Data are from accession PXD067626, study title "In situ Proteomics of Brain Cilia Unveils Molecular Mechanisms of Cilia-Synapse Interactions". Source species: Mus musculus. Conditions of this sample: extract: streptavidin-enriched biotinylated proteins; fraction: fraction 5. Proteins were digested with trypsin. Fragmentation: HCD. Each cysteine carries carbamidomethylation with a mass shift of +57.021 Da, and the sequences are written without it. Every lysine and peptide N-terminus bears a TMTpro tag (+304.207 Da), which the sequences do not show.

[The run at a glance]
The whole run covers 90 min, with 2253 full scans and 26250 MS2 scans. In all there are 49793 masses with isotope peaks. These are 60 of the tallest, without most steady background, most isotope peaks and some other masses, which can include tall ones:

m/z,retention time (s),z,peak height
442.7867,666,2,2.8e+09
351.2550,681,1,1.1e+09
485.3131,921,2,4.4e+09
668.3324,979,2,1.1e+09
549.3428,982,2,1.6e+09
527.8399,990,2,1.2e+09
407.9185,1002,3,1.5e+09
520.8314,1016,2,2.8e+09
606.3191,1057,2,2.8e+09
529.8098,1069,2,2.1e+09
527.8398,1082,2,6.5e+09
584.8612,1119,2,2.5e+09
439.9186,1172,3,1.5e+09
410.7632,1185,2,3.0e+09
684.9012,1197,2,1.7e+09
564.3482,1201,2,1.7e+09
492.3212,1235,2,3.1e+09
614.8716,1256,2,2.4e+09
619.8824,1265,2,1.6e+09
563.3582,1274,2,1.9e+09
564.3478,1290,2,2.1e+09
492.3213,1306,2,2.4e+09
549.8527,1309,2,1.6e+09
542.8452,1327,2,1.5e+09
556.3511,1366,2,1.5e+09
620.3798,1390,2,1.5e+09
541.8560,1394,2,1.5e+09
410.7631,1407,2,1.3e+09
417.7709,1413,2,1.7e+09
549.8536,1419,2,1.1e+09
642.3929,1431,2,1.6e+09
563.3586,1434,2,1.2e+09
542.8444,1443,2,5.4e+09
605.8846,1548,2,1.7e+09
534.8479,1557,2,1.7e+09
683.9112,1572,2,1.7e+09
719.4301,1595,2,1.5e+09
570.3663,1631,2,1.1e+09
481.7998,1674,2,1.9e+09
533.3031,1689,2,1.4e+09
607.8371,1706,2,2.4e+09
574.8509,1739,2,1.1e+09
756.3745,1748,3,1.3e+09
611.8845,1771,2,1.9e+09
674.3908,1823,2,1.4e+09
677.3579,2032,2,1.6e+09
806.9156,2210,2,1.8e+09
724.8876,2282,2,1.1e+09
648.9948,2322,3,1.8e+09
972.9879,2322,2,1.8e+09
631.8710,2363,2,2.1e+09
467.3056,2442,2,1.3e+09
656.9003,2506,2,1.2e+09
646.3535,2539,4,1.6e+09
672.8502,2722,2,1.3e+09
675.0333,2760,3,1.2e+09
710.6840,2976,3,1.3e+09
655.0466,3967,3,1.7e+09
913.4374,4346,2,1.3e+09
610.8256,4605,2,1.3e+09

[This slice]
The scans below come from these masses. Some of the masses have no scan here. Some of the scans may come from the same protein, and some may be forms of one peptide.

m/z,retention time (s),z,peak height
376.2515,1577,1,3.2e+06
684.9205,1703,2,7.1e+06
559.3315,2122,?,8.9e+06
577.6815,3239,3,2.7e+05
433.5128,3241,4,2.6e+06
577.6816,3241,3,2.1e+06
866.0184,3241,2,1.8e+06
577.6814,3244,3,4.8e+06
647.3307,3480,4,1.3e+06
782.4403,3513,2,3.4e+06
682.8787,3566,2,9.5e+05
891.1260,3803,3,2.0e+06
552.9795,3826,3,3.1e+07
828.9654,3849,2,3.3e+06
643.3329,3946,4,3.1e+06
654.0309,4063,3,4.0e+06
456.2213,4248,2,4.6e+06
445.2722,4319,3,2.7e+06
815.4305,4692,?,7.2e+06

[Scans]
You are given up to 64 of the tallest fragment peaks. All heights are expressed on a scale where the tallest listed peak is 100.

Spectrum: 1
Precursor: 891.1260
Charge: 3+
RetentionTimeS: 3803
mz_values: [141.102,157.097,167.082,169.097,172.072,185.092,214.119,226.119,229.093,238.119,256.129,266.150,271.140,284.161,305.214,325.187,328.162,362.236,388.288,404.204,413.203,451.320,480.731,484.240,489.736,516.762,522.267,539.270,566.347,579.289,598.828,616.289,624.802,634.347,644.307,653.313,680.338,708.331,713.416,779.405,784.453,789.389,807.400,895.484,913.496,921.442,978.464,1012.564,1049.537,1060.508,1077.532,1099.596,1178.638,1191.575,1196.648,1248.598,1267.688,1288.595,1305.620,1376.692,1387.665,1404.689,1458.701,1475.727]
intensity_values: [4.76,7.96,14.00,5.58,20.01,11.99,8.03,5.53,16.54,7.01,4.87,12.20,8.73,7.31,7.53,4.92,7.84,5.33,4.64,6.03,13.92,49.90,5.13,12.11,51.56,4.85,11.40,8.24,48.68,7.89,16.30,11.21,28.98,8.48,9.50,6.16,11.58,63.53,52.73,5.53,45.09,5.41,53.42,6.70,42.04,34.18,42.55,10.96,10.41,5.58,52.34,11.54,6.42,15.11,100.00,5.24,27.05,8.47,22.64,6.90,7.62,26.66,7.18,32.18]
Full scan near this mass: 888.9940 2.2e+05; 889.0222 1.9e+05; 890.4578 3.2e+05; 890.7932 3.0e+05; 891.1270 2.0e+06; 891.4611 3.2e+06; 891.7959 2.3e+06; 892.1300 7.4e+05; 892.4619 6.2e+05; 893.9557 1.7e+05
Interpreted peaks: y1 (451.320), y2 (566.347), y3 (713.416), y4 (784.453), y5 (913.496), y6 (1012.564), y7 (1099.596), y8 (1196.648), y8^2 (598.828), y9 (1267.688), y9^2 (634.347), b1 (362.236), b2 (522.267), b3 (579.289), b4 (708.331), b5 (807.400), b6 (921.442), b7 (978.464), b8 (1077.532), b9 (1191.575), b10 (1248.598), b11 (1305.620), b12 (1404.689), b13 (1475.727), y5-H2O (895.484), y8-H2O (1178.638), b5-H2O (789.389), b8-NH3 (1060.508), b11-NH3 (1288.595), b12-NH3 (1387.665), b13-NH3 (1458.701), a4 (680.338), a5 (779.405), a8 (1049.537), a12 (1376.692), int. AP-CO (141.102), int. GV (157.097), int. PS-H2O (167.082), int. AP (169.097), int. NG (172.072), int. PS (185.092), int. VN (214.119), int. NGG (229.093), int. APS-H2O (238.119), int. APS (256.129), int. PSV-H2O (266.150), int. VNG (271.140), int. PSV (284.161), int. GVAP (325.187), int. GVNG (328.162), int. PSVE (413.203), int. PSVEA (484.240), cleaved tag (305.214)
Rank 1: GCGEVNGVNGGVAPSVEAFDK (prob. 99%)

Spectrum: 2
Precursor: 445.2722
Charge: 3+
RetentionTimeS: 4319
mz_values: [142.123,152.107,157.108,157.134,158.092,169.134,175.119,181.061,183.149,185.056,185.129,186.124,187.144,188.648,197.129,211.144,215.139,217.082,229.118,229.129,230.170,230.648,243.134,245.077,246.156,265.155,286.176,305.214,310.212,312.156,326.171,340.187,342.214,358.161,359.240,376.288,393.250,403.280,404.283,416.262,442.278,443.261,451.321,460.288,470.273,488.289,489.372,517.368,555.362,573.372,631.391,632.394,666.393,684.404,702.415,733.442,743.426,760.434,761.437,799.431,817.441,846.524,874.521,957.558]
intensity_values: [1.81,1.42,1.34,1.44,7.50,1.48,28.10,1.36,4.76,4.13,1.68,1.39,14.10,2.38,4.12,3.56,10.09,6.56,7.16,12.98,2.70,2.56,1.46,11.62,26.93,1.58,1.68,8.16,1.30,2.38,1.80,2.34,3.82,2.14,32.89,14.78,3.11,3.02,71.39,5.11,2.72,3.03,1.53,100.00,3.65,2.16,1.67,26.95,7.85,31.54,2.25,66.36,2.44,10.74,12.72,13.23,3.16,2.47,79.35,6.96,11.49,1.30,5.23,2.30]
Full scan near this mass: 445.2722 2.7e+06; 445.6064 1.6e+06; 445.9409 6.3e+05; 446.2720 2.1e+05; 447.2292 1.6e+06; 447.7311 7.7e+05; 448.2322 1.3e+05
Interpreted peaks: y1 (175.119), y2 (246.156), y3 (359.240), y4 (460.288), y4^2 (230.648), y5 (573.372), y6 (702.415), y7 (817.441), b1 (404.283), b2 (517.368), b3 (632.394), b4 (761.437), b5 (874.521), y1-H2O (157.108), y1-NH3 (158.092), y2-NH3 (229.129), y3-NH3 (342.214), y4-H2O (442.278), y4-NH3 (443.261), y5-H2O (555.362), y6-H2O (684.404), y7-H2O (799.431), b4-H2O (743.426), b6-H2O (957.558), a1 (376.288), a2 (489.372), a4 (733.442), a5 (846.524), int. LA-CO (157.134), int. LA (185.129), int. LT-CO (187.144), int. LT-H2O (197.129), int. LT (215.139), int. DE-CO (217.082), int. LD (229.118), int. EL (243.134), int. DE (245.077), int. TLA (286.176), int. LDE (358.161), cleaved tag (305.214)
Rank 1: VLDELTLAR (prob. 99%)

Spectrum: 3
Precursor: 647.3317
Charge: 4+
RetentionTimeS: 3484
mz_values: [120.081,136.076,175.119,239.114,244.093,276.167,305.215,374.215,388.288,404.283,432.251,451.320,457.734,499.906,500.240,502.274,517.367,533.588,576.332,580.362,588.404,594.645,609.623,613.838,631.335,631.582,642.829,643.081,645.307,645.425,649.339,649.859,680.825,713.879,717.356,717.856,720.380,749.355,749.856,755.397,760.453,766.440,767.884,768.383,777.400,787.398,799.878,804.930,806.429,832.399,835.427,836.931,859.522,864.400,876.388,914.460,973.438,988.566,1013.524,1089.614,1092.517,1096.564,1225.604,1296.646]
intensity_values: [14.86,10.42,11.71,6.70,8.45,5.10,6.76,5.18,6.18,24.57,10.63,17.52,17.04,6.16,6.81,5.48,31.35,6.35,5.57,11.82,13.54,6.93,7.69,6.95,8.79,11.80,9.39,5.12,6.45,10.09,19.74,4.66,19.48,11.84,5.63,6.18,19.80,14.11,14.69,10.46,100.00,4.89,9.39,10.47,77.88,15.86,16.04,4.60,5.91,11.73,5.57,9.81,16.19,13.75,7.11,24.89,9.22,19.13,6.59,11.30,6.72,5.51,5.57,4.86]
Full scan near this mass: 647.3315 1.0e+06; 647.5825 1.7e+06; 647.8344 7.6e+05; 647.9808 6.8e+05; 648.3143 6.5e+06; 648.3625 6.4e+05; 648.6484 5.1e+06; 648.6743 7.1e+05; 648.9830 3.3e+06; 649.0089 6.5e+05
Interpreted peaks: y1 (175.119), y3 (374.215), y4 (502.274), y5 (649.339), y6 (720.380), y7 (777.400), y8 (914.460), y8^2 (457.734), y9 (1013.524), y11^2 (645.307), y12^2 (680.825), y13^2 (749.355), y13^3 (499.906), y14^2 (799.878), y14^3 (533.588), y15^2 (864.400), y16^3 (609.623), b1 (404.283), b2 (517.367), b3 (588.404), b4 (645.425), b5 (760.453), b6 (859.522), b7 (988.566), b8 (1089.614), b9^2 (613.838), b11^2 (713.879), b12^2 (787.398), b13^2 (836.931), y10-CH4SO (1096.564), y11-CH4SO (1225.604), y12-CH4SO (1296.646), y13-CH4SO^2 (717.356), y14-CH4SO^2 (767.884), y15-CH4SO^2 (832.399), precursor-CH4SO^4 (631.335), precursor-H2O^4 (642.829), precursor-NH3^4 (643.081), int. TH (239.114), int. AGD (244.093), imm F (120.081), cleaved tag (305.215), y13^3 isotope (500.240), precursor-CH4SO^4 isotope (631.582), y13-CH4SO^2 isotope (717.856), y13^2 isotope (749.856), y14-CH4SO^2 isotope (768.383)
Rank 1: VLAGDVETHAEM(ox)VHGAFQAQR (prob. 99%)

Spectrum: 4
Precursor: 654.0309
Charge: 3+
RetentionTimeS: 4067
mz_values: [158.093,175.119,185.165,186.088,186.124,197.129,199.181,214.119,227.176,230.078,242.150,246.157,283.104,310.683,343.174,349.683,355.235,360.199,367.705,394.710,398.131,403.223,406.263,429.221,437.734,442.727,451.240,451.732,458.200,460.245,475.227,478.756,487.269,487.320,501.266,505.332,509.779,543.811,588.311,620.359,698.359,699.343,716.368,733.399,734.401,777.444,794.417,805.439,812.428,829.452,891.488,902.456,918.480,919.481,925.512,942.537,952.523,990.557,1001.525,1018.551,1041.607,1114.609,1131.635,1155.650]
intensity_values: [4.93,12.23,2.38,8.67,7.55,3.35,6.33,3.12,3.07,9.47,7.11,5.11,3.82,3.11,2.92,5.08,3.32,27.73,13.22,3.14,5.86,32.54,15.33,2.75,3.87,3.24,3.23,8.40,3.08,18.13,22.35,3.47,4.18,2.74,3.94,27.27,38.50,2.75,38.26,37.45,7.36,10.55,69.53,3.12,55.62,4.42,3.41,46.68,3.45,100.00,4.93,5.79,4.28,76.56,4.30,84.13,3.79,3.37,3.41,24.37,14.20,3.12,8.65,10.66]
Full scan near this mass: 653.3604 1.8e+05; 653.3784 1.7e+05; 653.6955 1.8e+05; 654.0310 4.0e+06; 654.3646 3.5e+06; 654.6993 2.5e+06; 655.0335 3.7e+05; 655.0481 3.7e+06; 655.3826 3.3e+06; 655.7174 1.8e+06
Interpreted peaks: y1 (175.119), y2 (246.157), y3 (360.199), y4 (475.227), y5 (588.311), y6 (716.368), y7 (829.452), y8 (942.537), y9 (1041.607), y10 (1155.650), b1 (406.263), b2 (505.332), b3 (620.359), b4 (734.401), b5 (805.439), b6 (919.481), b7 (1018.551), b8 (1131.635), y1-NH3 (158.093), y3-NH3 (343.174), y4-NH3 (458.200), y6-H2O (698.359), y6-NH3 (699.343), y6-H2O^2 (349.683), y7-NH3 (812.428), y8-NH3 (925.512), b2-H2O (487.320), b6-NH3 (902.456), b7-NH3 (1001.525), b8-NH3 (1114.609), a5 (777.444), a6 (891.488), a7 (990.557), int. NA (186.088), int. NV-CO (186.124), int. LL-CO (199.181), int. NV (214.119), int. LL (227.176), int. DN (230.078), int. LQ (242.150), int. LLQ (355.235)
Rank 1: TVDNANVLLQIDNAR (prob. 99%)

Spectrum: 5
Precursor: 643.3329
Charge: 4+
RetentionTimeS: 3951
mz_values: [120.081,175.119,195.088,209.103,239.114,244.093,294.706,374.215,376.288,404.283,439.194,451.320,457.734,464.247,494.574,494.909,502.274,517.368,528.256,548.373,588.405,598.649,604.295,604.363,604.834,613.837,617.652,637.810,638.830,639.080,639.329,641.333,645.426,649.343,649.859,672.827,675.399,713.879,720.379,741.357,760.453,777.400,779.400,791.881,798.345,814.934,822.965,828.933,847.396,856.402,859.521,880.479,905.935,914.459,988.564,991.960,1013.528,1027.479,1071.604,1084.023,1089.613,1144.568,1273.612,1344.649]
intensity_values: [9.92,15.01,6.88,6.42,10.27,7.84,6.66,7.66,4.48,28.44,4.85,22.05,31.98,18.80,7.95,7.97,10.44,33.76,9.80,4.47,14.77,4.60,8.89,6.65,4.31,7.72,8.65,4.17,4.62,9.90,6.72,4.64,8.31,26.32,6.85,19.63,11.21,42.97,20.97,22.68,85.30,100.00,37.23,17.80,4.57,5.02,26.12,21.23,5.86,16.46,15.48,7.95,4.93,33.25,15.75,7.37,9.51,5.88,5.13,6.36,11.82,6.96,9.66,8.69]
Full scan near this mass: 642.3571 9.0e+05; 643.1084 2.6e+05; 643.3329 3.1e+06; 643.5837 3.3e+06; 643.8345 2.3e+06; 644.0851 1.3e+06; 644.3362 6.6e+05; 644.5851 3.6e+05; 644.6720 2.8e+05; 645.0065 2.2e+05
Against scan 3, this peptide measures about 16.00 Da lighter. The peaks in common include scan 3's y3, y4, y5, y6, y7, y8, y8^2 and y9. Moved by the same mass, divided by the ion's charge: that scan's b12^2 to 779.400, b13^2 to 828.933, y12^2 to 672.827, y13^2 to 741.357, y13^3 to 494.574.
Interpreted peaks: y1 (175.119), y3 (374.215), y4 (502.274), y5 (649.343), y6 (720.379), y7 (777.400), y8 (914.459), y8^2 (457.734), y9 (1013.528), y10 (1144.568), y11 (1273.612), y12 (1344.649), y12^2 (672.827), y13^2 (741.357), y13^3 (494.574), y14^2 (791.881), y14^3 (528.256), y15^2 (856.402), y16^2 (905.935), y16^3 (604.295), y18^2 (991.960), y19^2 (1027.479), y20^2 (1084.023), b1 (404.283), b2 (517.368), b3 (588.405), b4 (645.426), b5 (760.453), b6 (859.521), b7 (988.564), b8 (1089.613), b9^2 (613.837), b11^2 (713.879), b12^2 (779.400), b13^2 (828.933), b14^3 (598.649), b15^3 (617.652), b16^3 (641.333), y15-H2O^2 (847.396), b8-H2O (1071.604), b9-H2O^2 (604.834), a1 (376.288), precursor-H2O^4 (638.830), precursor-NH3^4 (639.080), int. HG (195.088), int. HA (209.103), int. TH (239.114), int. AGD (244.093), int. ETHA (439.194), imm F (120.081), y13^3 isotope (494.909), precursor-NH3^4 isotope (639.329)
Rank 1: VLAGDVETHAEMVHGAFQAQR (prob. 99%)

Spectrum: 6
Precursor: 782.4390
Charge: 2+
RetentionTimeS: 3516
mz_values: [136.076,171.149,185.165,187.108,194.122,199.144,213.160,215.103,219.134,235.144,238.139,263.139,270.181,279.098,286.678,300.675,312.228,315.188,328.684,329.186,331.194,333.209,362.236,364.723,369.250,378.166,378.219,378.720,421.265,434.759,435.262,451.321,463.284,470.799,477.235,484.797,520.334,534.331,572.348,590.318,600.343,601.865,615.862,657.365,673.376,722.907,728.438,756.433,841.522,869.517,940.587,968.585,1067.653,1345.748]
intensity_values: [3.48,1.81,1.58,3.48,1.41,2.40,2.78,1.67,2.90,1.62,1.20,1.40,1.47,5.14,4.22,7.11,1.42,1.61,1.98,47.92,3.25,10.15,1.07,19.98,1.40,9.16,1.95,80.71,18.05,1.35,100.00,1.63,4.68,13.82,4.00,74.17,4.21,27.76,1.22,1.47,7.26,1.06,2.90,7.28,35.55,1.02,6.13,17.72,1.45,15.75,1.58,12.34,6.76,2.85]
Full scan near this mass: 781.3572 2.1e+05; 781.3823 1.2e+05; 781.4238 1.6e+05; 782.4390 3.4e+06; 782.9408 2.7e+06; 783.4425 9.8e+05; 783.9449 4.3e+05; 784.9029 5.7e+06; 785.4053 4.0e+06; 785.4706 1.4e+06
Interpreted peaks: y2 (219.134), b1 (362.236), b2 (463.284), b3 (600.343), b4 (657.365), b5 (756.433), b6 (869.517), b6^2 (435.262), b7 (968.585), b7^2 (484.797), b8 (1067.653), b8^2 (534.331), b9^2 (615.862), b10 (1345.748), b10^2 (673.376), b11^2 (722.907), a3 (572.348), a5 (728.438), a6 (841.522), a7 (940.587), int. VV-CO (171.149), int. VI-CO (185.165), int. DV-CO (187.108), int. VV (199.144), int. VI (213.160), int. DV (215.103), int. VY-CO (235.144), int. VY (263.139), int. GVI (270.181), int. YD (279.098), int. VIV (312.228), int. GVIV (369.250), int. VYD (378.166), int. VVYD (477.235), imm Y (136.076)
Rank 1: GTHGVIVVYDVT (prob. 99%)

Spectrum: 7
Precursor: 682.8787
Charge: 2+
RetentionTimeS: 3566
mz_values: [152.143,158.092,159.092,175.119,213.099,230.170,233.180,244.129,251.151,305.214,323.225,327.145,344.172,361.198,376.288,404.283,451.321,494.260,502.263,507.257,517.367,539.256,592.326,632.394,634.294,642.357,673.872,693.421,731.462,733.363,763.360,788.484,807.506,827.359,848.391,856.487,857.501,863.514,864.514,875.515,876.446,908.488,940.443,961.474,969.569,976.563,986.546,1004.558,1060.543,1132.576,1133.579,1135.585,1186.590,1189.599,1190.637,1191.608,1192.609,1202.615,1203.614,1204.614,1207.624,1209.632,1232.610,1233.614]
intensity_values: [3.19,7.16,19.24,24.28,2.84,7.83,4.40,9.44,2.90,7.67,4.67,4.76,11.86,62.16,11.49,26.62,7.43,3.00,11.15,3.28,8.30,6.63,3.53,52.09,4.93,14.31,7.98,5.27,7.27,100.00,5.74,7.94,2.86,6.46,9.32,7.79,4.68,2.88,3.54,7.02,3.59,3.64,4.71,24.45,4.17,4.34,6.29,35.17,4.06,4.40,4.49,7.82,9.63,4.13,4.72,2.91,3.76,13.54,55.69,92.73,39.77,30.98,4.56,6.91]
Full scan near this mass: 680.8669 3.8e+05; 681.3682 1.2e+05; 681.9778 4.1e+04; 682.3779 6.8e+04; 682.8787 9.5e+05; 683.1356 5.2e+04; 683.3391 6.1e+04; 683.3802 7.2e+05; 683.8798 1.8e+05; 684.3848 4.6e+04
Interpreted peaks: y1 (175.119), y2 (361.198), y5 (634.294), y6 (733.363), y7 (848.391), y8 (961.474), b1 (404.283), b2 (517.367), b3 (632.394), b4 (731.462), b5 (788.484), b6 (875.515), b7 (1004.558), b8 (1190.637), y1-NH3 (158.092), y2-NH3 (344.172), b6-H2O (857.501), b7-H2O (986.546), a1 (376.288), a7 (976.563), precursor-H2O^2 (673.872), int. VGS (244.129), imm W (159.092), cleaved tag (305.214)
Rank 1: VIDVGSEWR (prob. 99%)

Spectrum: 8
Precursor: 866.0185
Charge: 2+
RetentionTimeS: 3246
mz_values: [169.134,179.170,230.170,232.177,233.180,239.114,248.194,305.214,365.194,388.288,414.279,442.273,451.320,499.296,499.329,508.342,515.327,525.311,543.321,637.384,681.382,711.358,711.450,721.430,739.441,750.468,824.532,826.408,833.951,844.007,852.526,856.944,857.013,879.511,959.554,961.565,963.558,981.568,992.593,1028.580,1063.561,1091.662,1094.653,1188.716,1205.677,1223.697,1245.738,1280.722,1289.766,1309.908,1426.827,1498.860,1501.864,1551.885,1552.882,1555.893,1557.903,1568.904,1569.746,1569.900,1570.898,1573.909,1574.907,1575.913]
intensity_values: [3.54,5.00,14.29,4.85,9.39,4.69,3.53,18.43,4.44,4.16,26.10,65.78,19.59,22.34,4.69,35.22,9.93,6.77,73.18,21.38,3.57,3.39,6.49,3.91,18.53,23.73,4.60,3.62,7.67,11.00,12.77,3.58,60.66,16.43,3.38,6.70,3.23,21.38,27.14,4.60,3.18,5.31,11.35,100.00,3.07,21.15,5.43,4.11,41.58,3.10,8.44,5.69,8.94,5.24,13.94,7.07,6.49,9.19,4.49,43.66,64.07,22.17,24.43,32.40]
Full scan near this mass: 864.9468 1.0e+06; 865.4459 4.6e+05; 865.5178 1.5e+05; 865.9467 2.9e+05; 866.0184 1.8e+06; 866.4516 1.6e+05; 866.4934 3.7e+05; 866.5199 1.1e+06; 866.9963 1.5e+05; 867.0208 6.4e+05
Interpreted peaks: y1 (451.320), y2 (508.342), y3 (637.384), y4 (750.468), y5 (879.511), y6 (992.593), y7 (1091.662), y8 (1188.716), y9 (1289.766), b1 (442.273), b2 (543.321), b4 (739.441), b5 (852.526), b6 (981.568), b7 (1094.653), b8 (1223.697), b9 (1280.722), b2-H2O (525.311), b4-H2O (721.430), b6-H2O (963.558), b8-H2O (1205.677), a1 (414.279), a2 (515.327), a4 (711.450), a5 (824.532), precursor-H2O^2 (857.013), int. PVLELE (681.382), cleaved tag (305.214)
Rank 1: HTPVLELEGK (prob. 99%)

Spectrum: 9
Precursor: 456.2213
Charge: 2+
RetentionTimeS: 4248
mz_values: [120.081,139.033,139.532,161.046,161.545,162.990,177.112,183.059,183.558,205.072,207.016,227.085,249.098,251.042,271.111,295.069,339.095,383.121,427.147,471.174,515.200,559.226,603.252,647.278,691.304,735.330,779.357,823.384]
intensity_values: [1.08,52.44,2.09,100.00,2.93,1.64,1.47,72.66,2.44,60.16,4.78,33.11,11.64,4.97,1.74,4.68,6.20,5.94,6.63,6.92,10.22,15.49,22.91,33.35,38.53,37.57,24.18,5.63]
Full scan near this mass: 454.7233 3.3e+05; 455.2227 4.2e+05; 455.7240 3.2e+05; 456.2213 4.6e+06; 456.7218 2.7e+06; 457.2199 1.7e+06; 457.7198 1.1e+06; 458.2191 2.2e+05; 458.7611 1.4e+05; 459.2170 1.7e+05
Interpreted peaks: -
Rank 1: unidentified

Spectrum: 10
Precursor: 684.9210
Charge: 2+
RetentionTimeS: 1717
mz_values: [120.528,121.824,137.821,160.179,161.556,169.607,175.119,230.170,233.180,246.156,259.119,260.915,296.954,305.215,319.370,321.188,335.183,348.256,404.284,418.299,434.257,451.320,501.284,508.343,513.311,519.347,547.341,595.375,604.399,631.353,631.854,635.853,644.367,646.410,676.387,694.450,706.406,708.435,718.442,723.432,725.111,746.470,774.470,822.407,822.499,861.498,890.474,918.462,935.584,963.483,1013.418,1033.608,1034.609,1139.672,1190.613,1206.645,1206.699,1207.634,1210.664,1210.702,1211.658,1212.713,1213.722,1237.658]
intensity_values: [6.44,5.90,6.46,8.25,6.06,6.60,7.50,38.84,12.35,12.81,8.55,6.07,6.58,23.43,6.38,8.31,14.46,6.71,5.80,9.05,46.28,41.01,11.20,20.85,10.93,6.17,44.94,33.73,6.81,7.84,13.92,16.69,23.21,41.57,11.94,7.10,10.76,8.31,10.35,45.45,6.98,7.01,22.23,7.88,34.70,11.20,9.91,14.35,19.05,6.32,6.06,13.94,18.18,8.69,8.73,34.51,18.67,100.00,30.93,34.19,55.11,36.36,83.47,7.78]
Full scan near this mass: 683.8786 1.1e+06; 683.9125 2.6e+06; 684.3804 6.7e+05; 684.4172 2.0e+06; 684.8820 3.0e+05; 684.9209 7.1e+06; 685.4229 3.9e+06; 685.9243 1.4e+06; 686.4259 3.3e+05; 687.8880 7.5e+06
Interpreted peaks: y1 (451.320), y2 (508.343), y3 (595.375), y4 (723.432), y5 (822.499), y6 (935.584), b1 (434.257), b2 (547.341), b3 (646.410), b4 (774.470), b5 (861.498), y4-NH3 (706.406), a2 (519.347), a4 (746.470), cleaved tag (305.215)
Rank 1: ELVQSGK (prob. 99%)

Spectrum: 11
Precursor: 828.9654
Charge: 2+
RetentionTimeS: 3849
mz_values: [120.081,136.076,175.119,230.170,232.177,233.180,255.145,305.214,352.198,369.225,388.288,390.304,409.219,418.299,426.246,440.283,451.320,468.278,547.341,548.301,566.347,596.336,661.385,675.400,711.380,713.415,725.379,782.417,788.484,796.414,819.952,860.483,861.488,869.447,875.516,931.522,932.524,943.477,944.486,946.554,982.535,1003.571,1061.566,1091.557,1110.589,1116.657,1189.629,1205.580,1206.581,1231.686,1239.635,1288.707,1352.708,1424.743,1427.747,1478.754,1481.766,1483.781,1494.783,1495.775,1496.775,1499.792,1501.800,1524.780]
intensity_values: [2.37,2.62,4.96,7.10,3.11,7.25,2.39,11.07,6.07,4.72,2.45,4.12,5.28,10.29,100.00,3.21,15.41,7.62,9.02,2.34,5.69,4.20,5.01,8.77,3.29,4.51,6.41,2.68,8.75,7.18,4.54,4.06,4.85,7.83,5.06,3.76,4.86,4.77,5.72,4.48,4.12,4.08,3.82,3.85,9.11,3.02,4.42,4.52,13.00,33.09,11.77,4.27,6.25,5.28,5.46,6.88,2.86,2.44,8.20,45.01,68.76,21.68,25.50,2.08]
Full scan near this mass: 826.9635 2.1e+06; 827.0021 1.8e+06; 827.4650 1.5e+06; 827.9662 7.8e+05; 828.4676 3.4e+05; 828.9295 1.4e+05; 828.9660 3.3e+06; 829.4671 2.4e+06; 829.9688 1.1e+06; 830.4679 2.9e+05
Interpreted peaks: y1 (175.119), y3 (369.225), y4 (426.246), y7 (711.380), y8 (782.417), y9 (869.447), y10 (982.535), y11 (1110.589), y12 (1239.635), b1 (418.299), b2 (547.341), b3 (675.400), b4 (788.484), b5 (875.516), b6 (946.554), b7 (1003.571), b8 (1116.657), b9 (1231.686), b10 (1288.707), y2-NH3 (255.145), y3-NH3 (352.198), y4-NH3 (409.219), a1 (390.304), cleaved tag (305.214)
Rank 1: LEQLSAGLDGPPR (prob. 99%)

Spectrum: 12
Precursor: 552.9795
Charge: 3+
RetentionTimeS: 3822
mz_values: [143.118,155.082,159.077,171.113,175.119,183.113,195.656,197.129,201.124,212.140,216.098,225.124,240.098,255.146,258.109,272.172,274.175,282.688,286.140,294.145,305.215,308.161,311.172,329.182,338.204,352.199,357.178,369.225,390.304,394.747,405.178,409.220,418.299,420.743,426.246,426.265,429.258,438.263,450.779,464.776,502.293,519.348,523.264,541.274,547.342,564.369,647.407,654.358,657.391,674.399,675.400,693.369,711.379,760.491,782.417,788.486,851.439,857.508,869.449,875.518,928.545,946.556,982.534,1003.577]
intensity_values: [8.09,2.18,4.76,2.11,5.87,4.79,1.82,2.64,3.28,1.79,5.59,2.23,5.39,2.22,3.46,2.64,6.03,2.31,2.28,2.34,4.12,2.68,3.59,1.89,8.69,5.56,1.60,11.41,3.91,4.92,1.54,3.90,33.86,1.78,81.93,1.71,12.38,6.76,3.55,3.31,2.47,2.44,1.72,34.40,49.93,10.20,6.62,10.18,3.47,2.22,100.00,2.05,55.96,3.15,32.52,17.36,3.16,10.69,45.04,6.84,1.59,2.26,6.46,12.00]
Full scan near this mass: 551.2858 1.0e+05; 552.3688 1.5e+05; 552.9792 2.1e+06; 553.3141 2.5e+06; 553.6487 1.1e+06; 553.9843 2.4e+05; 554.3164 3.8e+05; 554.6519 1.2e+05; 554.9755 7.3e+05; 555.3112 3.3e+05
Same neutral mass as scan 11, in a different charge state and at about the same time. Shared peaks include that scan's b7, y1, y3, y4, y7, y8, y9 and y10.
Interpreted peaks: y1 (175.119), y2 (272.172), y3 (369.225), y4 (426.246), y5 (541.274), y6 (654.358), y7 (711.379), y8 (782.417), y9 (869.449), y10 (982.534), b1 (418.299), b2 (547.342), b3 (675.400), b4 (788.486), b5 (875.518), b6 (946.556), b7 (1003.577), y2-NH3 (255.146), y3-NH3 (352.199), y4-NH3 (409.220), y5-H2O (523.264), y7-H2O (693.369), y9-H2O (851.439), b3-H2O (657.391), b5-H2O (857.508), b6-H2O (928.545), a1 (390.304), a2 (519.348), a3 (647.407), a4 (760.491), int. GL-CO (143.118), int. GP (155.082), int. SA (159.077), int. GL (171.113), int. LS-H2O (183.113), int. LS (201.124), int. SAG (216.098), int. EQ-H2O (240.098), int. EQ (258.109), int. GLD (286.140), int. QLS-H2O (311.172), int. QLS (329.182), int. AGLD (357.178), cleaved tag (305.215)
Rank 1: LEQLSAGLDGPPR (prob. 99%)

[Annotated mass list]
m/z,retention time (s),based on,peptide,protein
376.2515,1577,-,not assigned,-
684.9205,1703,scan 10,ELVQSGK,"KRT14 of Homo sapiens (or a close relative), a contaminant"
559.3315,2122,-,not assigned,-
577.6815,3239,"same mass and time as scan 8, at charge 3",HTPVLELEGK,Cap2
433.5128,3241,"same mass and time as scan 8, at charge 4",HTPVLELEGK,Cap2
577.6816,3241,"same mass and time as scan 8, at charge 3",HTPVLELEGK,Cap2
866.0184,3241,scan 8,HTPVLELEGK,Cap2
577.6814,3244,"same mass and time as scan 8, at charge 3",HTPVLELEGK,Cap2
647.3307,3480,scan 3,VLAGDVETHAEM(ox)VHGAFQAQR,Cap2
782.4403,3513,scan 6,GTHGVIVVYDVT,Rab35
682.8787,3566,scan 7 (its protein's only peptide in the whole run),VIDVGSEWR,Gtf2b (rests on one peptide)
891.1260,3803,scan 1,GCGEVNGVNGGVAPSVEAFDK,Cap2
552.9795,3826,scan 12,LEQLSAGLDGPPR,Cap2
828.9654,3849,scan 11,LEQLSAGLDGPPR,Cap2
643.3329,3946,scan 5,VLAGDVETHAEMVHGAFQAQR,Cap2
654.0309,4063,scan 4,TVDNANVLLQIDNAR,"KRT14 of Homo sapiens (or a close relative), a contaminant"
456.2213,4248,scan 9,not assigned,-
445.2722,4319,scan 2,VLDELTLAR,"KRT14 of Homo sapiens (or a close relative), a contaminant"
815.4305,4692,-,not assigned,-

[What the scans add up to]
- Scans 1, 3, 5, 8, 11 and 12: 4 peptides of Adenylyl cyclase-associated protein 2 (Cap2, Q9CYT6). These scans cover residues 18-51, 66-86 and 320-329 of its 476 residues.
- Scans 2, 4 and 10: 3 peptides of Keratin, type I cytoskeletal 14 (KRT14, P02533, Homo sapiens), a common contaminant. These scans cover residues 180-194, 224-232 and 322-328 of its 472 residues. 2 of the peptides could also come from a close relative.